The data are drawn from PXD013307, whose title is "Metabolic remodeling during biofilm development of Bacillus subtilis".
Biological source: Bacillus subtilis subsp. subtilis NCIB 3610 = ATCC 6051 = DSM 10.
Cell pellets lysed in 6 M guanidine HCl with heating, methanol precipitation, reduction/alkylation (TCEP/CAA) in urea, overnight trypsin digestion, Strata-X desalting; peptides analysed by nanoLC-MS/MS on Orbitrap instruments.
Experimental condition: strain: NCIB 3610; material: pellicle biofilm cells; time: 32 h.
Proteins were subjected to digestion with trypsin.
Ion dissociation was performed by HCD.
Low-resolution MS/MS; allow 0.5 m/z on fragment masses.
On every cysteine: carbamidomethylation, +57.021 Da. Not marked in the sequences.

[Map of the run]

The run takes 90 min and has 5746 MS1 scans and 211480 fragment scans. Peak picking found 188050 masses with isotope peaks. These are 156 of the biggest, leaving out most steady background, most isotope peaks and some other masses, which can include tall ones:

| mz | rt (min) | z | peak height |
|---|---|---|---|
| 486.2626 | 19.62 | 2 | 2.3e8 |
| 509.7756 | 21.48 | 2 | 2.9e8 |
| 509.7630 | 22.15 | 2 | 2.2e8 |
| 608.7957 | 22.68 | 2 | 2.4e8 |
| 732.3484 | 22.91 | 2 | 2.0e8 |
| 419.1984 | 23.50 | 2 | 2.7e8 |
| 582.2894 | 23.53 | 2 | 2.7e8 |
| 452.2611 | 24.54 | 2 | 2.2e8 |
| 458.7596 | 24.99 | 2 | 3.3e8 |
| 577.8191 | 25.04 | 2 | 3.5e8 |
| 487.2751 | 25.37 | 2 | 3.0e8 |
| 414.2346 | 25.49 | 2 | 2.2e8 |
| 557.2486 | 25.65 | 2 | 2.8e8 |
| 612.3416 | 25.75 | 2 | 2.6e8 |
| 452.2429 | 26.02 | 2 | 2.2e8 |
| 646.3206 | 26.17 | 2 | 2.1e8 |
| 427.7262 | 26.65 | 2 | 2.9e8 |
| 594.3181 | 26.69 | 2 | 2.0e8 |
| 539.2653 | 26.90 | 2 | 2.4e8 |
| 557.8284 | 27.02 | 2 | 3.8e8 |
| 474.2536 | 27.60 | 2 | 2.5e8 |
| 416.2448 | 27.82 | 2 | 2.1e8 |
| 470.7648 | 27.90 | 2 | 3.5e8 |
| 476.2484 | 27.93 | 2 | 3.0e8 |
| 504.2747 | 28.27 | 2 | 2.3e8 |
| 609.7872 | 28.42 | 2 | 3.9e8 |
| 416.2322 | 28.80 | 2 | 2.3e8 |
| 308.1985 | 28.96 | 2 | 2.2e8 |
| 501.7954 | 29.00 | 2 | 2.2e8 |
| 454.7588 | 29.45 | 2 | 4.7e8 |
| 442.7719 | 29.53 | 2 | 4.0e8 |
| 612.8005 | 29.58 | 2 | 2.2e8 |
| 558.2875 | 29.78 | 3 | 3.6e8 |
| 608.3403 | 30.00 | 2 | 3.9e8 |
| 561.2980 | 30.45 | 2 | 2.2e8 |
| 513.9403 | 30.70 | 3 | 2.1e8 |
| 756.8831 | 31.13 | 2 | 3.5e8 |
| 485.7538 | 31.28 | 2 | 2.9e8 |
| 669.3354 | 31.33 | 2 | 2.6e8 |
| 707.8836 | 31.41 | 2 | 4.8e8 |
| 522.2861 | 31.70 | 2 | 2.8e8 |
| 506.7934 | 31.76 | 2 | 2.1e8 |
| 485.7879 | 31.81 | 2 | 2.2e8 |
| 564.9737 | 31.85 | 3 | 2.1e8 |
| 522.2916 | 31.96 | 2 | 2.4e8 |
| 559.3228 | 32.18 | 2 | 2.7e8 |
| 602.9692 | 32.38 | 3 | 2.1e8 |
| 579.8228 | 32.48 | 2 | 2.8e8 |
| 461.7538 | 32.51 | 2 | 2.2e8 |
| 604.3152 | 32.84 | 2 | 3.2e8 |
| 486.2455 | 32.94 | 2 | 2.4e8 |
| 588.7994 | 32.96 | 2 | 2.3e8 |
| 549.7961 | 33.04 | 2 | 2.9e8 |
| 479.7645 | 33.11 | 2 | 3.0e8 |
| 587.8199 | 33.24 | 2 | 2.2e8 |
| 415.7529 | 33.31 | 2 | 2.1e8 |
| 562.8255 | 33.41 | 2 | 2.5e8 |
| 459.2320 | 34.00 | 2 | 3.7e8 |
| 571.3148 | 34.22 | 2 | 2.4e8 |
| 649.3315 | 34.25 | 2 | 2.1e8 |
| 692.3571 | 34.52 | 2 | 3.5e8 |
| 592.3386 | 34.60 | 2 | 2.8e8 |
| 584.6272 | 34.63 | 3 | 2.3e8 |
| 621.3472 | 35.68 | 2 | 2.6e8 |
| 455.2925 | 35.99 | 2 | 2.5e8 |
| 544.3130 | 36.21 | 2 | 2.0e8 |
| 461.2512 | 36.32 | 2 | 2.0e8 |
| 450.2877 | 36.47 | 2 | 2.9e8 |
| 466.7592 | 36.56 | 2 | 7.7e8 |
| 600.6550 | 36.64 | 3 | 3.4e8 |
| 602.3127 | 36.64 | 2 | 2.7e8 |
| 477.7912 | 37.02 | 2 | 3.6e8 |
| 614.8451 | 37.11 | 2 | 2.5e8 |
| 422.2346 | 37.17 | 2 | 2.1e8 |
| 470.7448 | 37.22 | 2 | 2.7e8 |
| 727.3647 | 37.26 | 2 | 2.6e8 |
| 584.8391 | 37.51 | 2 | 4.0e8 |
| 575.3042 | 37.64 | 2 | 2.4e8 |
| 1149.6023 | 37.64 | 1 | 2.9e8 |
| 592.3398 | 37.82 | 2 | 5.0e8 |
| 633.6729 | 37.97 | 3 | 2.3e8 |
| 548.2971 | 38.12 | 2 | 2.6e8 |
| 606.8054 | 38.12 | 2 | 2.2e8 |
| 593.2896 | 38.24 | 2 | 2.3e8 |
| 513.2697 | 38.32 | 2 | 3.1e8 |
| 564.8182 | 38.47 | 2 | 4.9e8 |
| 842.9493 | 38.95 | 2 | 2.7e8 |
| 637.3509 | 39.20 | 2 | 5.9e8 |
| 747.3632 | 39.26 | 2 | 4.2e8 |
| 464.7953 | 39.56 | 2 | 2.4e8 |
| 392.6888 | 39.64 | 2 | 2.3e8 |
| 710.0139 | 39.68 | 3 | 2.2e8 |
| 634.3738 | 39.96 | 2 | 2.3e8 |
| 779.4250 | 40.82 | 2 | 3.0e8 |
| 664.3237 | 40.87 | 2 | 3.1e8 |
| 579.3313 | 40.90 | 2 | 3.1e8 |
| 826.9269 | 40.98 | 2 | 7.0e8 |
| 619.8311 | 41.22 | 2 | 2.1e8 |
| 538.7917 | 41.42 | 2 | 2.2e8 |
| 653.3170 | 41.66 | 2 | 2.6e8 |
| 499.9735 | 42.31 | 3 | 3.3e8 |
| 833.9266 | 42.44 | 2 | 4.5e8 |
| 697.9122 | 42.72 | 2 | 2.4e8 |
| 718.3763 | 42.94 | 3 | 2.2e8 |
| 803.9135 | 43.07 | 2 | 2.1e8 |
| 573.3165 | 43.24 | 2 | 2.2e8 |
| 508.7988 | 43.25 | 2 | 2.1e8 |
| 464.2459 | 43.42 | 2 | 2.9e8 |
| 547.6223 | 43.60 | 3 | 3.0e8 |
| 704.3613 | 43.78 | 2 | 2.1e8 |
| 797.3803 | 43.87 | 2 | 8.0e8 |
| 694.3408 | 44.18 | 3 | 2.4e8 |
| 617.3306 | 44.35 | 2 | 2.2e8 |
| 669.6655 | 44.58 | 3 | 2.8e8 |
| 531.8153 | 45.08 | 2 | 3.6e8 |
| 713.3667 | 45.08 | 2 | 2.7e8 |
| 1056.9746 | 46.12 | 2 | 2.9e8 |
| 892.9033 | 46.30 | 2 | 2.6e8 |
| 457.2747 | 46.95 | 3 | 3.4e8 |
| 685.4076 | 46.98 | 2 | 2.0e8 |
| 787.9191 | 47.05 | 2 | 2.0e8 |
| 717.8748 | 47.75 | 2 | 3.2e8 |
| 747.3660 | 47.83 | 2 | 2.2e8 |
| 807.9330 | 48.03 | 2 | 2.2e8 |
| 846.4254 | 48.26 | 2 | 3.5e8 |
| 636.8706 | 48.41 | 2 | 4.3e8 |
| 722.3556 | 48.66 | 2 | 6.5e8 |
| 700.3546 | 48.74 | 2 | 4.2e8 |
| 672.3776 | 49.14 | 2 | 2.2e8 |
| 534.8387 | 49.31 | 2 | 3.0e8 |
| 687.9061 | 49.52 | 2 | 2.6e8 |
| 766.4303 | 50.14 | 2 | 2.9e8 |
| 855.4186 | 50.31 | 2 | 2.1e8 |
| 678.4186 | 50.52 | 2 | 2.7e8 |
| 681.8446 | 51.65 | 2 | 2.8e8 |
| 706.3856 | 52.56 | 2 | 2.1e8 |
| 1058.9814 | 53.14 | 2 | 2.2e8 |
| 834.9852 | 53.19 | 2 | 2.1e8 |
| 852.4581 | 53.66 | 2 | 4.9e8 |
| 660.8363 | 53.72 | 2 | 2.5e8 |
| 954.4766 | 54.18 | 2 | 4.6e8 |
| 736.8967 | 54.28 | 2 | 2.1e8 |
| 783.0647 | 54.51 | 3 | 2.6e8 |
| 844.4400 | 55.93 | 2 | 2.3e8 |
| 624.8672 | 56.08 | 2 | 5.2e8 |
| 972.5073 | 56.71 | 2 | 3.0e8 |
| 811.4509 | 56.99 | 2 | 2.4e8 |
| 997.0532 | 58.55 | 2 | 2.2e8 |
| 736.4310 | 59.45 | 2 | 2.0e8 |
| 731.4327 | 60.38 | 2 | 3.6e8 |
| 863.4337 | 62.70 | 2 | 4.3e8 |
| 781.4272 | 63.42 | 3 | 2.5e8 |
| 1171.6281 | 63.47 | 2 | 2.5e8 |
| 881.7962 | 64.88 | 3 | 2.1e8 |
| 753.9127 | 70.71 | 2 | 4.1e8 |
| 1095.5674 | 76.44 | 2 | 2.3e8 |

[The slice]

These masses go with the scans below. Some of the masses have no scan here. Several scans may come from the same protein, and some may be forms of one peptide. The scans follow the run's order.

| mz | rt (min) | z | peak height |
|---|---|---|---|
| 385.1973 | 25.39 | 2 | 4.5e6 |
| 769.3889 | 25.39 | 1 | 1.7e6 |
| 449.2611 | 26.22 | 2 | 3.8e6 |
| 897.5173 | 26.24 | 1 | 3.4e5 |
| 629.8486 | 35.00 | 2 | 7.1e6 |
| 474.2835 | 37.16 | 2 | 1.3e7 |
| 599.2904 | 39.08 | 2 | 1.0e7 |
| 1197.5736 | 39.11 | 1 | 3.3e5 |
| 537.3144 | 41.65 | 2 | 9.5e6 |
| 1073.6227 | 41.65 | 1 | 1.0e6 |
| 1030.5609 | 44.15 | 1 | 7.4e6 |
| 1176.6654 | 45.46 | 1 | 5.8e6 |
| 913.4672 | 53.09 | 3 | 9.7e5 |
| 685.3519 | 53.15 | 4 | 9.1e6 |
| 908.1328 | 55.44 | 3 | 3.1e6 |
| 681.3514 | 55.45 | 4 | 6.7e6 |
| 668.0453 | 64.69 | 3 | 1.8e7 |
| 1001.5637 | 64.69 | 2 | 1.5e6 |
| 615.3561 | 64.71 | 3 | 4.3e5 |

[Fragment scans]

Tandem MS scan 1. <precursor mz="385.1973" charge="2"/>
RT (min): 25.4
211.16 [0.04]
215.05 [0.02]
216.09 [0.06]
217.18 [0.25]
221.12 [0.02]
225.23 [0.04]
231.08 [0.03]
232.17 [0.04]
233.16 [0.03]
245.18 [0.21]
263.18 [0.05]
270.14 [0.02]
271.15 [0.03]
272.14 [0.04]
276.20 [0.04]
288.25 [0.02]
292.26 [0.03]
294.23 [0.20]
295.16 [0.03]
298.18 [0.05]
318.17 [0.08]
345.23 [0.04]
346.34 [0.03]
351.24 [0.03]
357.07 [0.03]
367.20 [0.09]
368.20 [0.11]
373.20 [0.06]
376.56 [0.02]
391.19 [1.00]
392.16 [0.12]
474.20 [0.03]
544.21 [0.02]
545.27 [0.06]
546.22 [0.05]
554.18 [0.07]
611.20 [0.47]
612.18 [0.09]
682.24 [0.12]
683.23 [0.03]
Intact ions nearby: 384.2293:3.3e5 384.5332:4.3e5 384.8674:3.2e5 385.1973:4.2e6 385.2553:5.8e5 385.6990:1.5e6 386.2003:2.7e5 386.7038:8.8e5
Candidates, best first:
#1 SAGYPFK (confidence 0.99)
Peak labels:
ion	m/z
y3	391.19
y5	611.20
y2	294.23
y6	682.24
y3 isotope	392.16
y5 isotope	612.18
y4	554.18
y3-H2O	373.20
b3	216.09
y2-H2O	276.20
y6 isotope	683.23

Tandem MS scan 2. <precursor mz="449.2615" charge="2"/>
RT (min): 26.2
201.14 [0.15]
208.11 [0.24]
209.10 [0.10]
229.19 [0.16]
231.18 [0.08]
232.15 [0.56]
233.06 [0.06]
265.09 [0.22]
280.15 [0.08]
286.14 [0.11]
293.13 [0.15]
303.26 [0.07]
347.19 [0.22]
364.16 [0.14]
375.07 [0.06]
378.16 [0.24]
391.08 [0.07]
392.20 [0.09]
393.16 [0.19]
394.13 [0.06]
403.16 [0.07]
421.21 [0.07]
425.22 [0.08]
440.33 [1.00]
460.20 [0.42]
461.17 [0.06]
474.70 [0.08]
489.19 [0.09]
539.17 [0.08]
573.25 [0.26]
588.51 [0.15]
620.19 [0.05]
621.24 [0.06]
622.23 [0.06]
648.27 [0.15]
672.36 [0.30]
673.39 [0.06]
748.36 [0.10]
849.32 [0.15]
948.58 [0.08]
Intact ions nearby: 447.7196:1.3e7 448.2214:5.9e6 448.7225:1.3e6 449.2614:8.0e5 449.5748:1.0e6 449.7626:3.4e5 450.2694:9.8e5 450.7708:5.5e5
Candidates, best first:
#1 QPVIIDGR (confidence 0.99)
Peak labels:
ion	m/z
precursor-H2O²⁺	440.33
y2	232.15
y4	460.20
y6	672.36
y5	573.25
b2-H2O	208.11
y3	347.19
b6-H2O	648.27
b4-NH3	421.21
y4 isotope	461.17
y6 isotope	673.39

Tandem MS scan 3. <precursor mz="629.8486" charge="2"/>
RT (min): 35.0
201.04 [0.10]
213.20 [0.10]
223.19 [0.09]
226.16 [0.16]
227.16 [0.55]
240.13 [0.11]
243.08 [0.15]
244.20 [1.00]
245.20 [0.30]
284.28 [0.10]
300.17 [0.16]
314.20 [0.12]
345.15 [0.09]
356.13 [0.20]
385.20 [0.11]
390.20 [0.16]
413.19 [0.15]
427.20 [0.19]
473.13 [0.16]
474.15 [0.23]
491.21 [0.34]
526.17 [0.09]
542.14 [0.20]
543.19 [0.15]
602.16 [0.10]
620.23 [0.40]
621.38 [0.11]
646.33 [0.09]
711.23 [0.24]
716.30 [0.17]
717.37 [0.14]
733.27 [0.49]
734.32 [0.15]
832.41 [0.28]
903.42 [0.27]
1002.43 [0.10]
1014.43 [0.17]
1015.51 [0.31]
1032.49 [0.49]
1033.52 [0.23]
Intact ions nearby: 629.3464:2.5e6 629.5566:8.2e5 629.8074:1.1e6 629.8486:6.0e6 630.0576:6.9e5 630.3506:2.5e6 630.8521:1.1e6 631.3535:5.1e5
Candidates, best first:
#1 LIEAVIETNEK (confidence 0.99)
Peak labels:
ion	m/z
b2	227.16
y6	733.27
y9	1032.49
y5	620.23
y4	491.21
y7	832.41
y8	903.42
y4-NH3	474.15
y9 isotope	1033.52
b3	356.13
b4	427.20
y6-NH3	716.30
y9-H2O	1014.43
y4-H2O	473.13
y3	390.20
y6 isotope	734.32
b5	526.17

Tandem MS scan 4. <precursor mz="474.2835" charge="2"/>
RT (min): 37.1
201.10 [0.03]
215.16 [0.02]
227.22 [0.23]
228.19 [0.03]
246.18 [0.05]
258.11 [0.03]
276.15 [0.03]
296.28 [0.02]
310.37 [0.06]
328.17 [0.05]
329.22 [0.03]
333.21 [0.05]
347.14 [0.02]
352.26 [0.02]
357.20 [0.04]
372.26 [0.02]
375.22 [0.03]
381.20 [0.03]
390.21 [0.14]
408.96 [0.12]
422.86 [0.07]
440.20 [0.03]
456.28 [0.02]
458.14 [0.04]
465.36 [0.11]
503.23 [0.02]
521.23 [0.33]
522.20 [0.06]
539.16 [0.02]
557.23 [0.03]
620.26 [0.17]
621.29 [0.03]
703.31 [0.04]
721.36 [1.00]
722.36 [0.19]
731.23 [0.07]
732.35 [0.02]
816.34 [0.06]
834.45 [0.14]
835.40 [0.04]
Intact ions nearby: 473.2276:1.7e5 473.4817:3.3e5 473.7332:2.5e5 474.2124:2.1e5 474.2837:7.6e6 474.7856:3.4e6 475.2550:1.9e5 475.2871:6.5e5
Candidates, best first:
#1 LLTVMGSVK (confidence 0.99)
Peak labels:
ion	m/z
y7	721.36
y5	521.23
b2	227.22
y7 isotope	722.36
y6	620.26
y8	834.45
y4	390.21
y8-H2O²⁺	408.96
precursor-H2O²⁺	465.36
y5 isotope	522.20
y8-H2O	816.34
y2	246.18
b3	328.17
y3	333.21
y8 isotope	835.40
y7-H2O	703.31
y6 isotope	621.29
y4-H2O	372.26
y5-H2O	503.23

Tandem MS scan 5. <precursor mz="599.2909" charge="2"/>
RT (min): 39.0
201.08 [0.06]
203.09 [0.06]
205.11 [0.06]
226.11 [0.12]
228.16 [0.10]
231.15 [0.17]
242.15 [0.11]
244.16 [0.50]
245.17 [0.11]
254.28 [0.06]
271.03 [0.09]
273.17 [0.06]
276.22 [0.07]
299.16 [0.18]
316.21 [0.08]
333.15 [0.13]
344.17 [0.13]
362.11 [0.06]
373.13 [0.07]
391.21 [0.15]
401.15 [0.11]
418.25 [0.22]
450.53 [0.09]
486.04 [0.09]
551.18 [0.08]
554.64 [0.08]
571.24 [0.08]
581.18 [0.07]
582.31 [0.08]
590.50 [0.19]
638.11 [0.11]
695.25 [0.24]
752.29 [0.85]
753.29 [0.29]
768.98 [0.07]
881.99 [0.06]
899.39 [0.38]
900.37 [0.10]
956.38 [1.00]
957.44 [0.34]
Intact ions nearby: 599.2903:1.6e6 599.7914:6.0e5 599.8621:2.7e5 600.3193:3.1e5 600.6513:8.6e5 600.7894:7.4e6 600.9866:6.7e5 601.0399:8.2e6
Candidates, best first:
#1 AGIGFGGSCFPK (confidence 0.99)
Peak labels:
ion	m/z
y9	956.38
y7	752.29
y2	244.16
y8	899.39
y9 isotope	957.44
y7 isotope	753.29
y6	695.25
a5	418.25
precursor-H2O²⁺	590.50
b4	299.16
y3	391.21
y2-H2O	226.11
b3	242.15
y8 isotope	900.37
y8²⁺	450.53
y4	551.18
y3-H2O	373.13

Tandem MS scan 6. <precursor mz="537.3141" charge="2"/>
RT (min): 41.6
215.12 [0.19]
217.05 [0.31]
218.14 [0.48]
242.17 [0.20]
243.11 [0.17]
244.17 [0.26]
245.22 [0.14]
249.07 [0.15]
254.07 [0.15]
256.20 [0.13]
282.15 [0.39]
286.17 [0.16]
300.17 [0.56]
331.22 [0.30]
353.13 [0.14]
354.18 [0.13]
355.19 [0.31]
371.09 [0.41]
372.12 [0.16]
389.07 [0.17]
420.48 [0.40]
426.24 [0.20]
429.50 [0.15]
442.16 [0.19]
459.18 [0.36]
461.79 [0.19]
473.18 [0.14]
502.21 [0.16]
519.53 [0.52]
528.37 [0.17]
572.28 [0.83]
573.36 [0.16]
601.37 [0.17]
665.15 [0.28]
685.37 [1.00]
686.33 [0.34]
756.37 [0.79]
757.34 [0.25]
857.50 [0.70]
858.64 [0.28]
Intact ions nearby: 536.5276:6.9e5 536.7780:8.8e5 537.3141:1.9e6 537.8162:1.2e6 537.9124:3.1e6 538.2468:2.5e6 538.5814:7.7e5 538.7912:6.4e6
Candidates, best first:
#1 DTTALLQIAK (confidence 0.99)
Peak labels:
ion	m/z
y6	685.37
y5	572.28
y7	756.37
y8	857.50
y2	218.14
b4-H2O	371.09
y4	459.18
y6 isotope	686.33
b2	217.05
y3	331.22
y8 isotope	858.64
y7 isotope	757.34
y4-NH3	442.16
b4	389.07
precursor-H2O²⁺	528.37
b5	502.21
y5 isotope	573.36
y8²⁺	429.50

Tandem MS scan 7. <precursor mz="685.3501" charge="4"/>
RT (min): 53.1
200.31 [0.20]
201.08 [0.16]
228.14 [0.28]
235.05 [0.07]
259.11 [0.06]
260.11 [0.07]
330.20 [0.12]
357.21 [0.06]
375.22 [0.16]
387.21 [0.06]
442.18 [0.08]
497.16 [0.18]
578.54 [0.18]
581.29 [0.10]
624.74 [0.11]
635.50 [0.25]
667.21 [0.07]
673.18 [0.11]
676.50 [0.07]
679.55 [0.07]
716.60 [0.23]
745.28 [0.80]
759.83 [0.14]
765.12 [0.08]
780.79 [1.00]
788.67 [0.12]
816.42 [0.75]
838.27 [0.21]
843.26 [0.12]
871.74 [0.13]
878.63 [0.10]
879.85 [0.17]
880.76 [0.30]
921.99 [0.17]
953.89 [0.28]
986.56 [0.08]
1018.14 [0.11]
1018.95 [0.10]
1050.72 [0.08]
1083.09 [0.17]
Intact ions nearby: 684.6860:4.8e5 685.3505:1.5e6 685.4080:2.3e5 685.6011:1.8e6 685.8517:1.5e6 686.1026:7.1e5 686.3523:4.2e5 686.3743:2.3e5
Candidates, best first:
#1 NLFSLEEM(ox)QAAGYIYHSIGRPAVR (confidence 0.99)
Peak labels:
ion	m/z
y14²⁺	780.79
y13²⁺	745.28
y15²⁺ or b7-NH3	816.42
y17²⁺	953.89
b2	228.14
y12²⁺	716.60
y10²⁺	578.54
y13³⁺ or y9²⁺	497.16
y16²⁺	879.85
b3	375.22
y20³⁺	759.83
y18²⁺	1018.14
y4	442.18
a6	676.50
b3-H2O	357.21

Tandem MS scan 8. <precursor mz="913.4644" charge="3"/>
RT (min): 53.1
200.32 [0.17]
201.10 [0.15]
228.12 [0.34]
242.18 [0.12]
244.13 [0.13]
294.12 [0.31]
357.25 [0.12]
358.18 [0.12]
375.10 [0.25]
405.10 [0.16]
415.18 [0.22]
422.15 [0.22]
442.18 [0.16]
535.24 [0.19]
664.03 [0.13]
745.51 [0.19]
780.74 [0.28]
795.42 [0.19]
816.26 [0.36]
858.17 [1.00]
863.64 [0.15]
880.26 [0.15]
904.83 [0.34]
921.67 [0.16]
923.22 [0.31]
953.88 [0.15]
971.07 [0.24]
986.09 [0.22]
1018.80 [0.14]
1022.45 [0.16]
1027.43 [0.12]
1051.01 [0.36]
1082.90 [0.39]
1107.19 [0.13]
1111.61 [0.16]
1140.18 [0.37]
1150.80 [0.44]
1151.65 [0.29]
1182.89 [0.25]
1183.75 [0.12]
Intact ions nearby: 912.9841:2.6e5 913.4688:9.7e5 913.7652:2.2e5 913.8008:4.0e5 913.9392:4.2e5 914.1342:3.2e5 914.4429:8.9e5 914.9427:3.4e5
Same neutral mass as scan 7, in a different charge state and at about the same time. The peaks in common include that scan's b2, b3, y4, y14²⁺, y16²⁺ and y17²⁺.
Candidates, best first:
#1 NLFSLEEM(ox)QAAGYIYHSIGRPAVR (confidence 0.90)
Peak labels:
ion	m/z
y19²⁺	1082.90
b20-H2O²⁺	1140.18
y15²⁺	816.26
b2	228.12
y14²⁺	780.74
b3	375.10
y21²⁺	1182.89
b17²⁺	986.09
y4	442.18
y16²⁺	880.26
y17²⁺	953.88
b3-H2O	357.25

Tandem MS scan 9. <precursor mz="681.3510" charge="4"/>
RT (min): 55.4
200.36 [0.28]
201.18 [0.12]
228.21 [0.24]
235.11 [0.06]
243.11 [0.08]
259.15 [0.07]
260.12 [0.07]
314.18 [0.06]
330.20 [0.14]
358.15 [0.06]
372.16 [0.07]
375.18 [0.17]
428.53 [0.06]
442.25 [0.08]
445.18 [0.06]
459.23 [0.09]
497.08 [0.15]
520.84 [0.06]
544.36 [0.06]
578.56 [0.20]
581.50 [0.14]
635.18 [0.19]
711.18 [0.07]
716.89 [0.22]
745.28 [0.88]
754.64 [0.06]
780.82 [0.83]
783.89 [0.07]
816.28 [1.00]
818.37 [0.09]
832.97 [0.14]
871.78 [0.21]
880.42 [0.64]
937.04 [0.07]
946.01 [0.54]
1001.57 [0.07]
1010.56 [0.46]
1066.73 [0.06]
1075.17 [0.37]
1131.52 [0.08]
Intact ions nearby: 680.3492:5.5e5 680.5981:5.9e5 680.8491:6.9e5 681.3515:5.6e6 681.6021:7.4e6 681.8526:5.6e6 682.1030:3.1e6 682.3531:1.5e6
Against scan 7, the neutral mass is about 16.00 Da lighter. Shared peaks include scan 7's b2, b3, y4, y10²⁺, y13²⁺ and y14²⁺. Shifted by that mass, divided by the ion's charge: scan 7's y20³⁺ to 754.64.
Candidates, best first:
#1 NLFSLEEMQAAGYIYHSIGRPAVR (confidence 0.99)
Peak labels:
ion	m/z
y15²⁺	816.28
y13²⁺	745.28
y14²⁺	780.82
y16²⁺	880.42
b2	228.21
y19³⁺ or y12²⁺	716.89
y10²⁺	578.56
y11²⁺	635.18
b3	375.18
y13³⁺ or y9²⁺	497.08
y4	442.25
y20³⁺	754.64
y14³⁺	520.84
b3-NH3	358.15
y15³⁺	544.36
b4-NH3	445.18
y8²⁺	428.53

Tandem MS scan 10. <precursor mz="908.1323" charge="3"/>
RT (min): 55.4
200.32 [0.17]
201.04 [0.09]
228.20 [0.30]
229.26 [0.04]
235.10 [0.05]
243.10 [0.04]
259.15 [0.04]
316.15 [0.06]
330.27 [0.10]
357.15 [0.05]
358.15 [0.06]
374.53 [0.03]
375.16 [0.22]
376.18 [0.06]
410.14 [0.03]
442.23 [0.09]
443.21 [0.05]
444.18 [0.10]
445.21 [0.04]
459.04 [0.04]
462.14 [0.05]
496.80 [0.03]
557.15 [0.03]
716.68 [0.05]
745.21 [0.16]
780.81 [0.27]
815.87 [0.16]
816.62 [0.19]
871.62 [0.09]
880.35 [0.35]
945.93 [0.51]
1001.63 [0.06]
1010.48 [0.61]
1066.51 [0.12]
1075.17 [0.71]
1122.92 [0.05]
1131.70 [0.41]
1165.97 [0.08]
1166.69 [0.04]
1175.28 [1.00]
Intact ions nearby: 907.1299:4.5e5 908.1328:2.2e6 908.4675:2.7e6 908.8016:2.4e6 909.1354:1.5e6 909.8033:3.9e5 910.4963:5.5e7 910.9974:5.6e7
The same neutral mass as scan 9, at another charge and at about the same time. The peaks in common include scan 9's b2, b3, y4, y13²⁺, y14²⁺, y15²⁺ and y16²⁺.
Candidates, best first:
#1 NLFSLEEMQAAGYIYHSIGRPAVR (confidence 0.99)
Peak labels:
ion	m/z
y18²⁺	1010.48
y17²⁺	945.93
y16²⁺	880.35
b2	228.20
y14²⁺	780.81
b3	375.16
y13²⁺	745.21
y15²⁺	815.87
b4-H2O	444.18
y4	442.23
b3-NH3	358.15
b3 isotope	376.18
b3-H2O	357.15
b4	462.14
b5-H2O	557.15
y9²⁺	496.80

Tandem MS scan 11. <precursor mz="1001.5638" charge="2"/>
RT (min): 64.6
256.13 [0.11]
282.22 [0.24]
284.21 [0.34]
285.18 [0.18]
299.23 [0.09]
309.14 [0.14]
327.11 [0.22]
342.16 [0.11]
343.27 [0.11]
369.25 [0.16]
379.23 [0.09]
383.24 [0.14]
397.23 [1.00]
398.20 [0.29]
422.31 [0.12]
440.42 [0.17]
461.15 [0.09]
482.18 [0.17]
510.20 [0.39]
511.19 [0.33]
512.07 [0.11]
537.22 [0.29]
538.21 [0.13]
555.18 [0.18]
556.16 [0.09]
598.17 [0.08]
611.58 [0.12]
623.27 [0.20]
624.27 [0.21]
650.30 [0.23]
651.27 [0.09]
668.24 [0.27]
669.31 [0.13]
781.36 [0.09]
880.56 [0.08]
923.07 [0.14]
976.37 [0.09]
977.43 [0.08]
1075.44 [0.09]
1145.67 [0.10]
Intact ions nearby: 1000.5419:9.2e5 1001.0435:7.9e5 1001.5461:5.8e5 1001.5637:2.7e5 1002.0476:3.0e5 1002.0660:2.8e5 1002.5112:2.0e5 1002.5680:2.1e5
Candidates, best first:
#1 SAPALDIIPMLQQLGAHVK (confidence 0.99)
Peak labels:
ion	m/z
b6-H2O	537.22
b7	668.24
b7-H2O	650.30
b4	327.11
y6	624.27
b6	555.18
b4-H2O	309.14
y3	383.24
b6-H2O isotope	538.21
b7 isotope	669.31
b3	256.13
b8	781.36
b7-H2O isotope	651.27
b6 isotope	556.16
y8	880.56

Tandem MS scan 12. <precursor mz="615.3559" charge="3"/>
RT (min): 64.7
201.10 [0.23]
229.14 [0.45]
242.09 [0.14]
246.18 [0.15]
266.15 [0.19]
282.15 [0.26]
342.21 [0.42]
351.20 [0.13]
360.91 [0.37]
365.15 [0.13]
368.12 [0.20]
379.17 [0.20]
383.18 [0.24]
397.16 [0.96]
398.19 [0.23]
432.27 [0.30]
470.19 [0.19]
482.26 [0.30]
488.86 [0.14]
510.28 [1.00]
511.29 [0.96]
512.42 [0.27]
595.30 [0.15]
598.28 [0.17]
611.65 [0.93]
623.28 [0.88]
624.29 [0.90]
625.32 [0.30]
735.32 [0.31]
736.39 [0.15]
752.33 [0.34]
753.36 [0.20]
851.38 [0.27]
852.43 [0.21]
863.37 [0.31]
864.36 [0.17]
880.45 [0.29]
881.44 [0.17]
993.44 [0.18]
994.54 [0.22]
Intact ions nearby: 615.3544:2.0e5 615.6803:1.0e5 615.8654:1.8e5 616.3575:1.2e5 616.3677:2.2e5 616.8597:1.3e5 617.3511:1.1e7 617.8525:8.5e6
Against scan 11, this peptide measures about 158.07 Da lighter. The two peak together, so the shorter may have broken off the longer in the ion source. The peaks in common include scan 11's y3, y6 and y8. Shifted by that mass: scan 11's b6 to 397.16 (b4 here), b7 to 510.28 (b5 here), b8 to 623.28 (b6 here).
Candidates, best first:
#1 PALDIIPMLQQLGAHVK (confidence 0.99)
Peak labels:
ion	m/z
b5	510.28
b4	397.16
y5	511.29
y11²⁺	611.65
y6	624.29
b6	623.28
y2-NH3	229.14
y7	752.33
y7-NH3	735.32
y6 isotope	625.32
a5	482.26
y8	880.45
y5 isotope	512.42
b8	851.38
b3	282.15
y3	383.18
b4 isotope	398.19
y7 isotope	753.36
b4-H2O	379.17
y9	993.44
y8 isotope	881.44
y2	246.18
y7-NH3 isotope	736.39
a6	595.30
y3-H2O	365.15

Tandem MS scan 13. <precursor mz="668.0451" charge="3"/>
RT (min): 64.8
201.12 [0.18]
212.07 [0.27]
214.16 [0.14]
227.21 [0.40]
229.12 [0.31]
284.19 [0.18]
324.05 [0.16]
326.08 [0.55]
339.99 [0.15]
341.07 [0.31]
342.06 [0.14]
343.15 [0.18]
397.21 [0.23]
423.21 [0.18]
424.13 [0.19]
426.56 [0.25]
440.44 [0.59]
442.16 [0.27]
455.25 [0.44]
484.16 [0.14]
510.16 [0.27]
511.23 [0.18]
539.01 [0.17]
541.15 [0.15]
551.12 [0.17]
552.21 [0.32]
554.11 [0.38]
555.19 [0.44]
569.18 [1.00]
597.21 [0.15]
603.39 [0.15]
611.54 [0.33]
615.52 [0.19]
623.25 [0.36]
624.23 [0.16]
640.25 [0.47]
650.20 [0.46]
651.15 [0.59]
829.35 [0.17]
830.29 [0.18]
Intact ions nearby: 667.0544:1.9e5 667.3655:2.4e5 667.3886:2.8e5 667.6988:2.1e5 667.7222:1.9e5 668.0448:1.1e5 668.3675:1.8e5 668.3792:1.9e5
Candidates, best first:
#1 SAPALDIIPMLQQLGAHVK (confidence 0.90)
Peak labels:
ion	m/z
b6	555.19
y11²⁺	611.54
y17³⁺	615.52

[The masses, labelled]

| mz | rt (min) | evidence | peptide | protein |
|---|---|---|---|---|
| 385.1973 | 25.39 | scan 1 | SAGYPFK | tuaD |
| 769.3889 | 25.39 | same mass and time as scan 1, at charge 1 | SAGYPFK | tuaD |
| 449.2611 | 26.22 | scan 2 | QPVIIDGR | tuaD |
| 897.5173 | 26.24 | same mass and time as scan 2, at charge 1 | QPVIIDGR | tuaD |
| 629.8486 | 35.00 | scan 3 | LIEAVIETNEK | tuaD |
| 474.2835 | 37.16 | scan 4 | LLTVMGSVK | tuaD |
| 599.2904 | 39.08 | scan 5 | AGIGFGGSCFPK | tuaD |
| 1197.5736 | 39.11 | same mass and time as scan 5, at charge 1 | AGIGFGGSCFPK | tuaD |
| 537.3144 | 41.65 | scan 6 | DTTALLQIAK | tuaD |
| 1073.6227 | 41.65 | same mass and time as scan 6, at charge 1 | DTTALLQIAK | tuaD |
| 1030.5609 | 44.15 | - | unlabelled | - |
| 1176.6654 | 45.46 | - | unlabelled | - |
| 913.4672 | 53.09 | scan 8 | NLFSLEEM(ox)QAAGYIYHSIGRPAVR | tuaD |
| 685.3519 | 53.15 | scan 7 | NLFSLEEM(ox)QAAGYIYHSIGRPAVR | tuaD |
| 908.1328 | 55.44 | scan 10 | NLFSLEEMQAAGYIYHSIGRPAVR | tuaD |
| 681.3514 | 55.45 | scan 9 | NLFSLEEMQAAGYIYHSIGRPAVR | tuaD |
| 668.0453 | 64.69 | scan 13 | SAPALDIIPMLQQLGAHVK | tuaD |
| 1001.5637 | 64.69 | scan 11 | SAPALDIIPMLQQLGAHVK | tuaD |
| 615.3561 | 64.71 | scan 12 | PALDIIPMLQQLGAHVK | tuaD |

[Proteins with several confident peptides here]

- Scans 1, 2, 3, 4, 5, 6, 7, 8, 9, 10, 11, 12 and 13: 9 peptides of UDP-glucose 6-dehydrogenase TuaD (tuaD, O32271). These scans cover residues 253-292, 301-309, 329-347 and 404-435 of its 461 residues.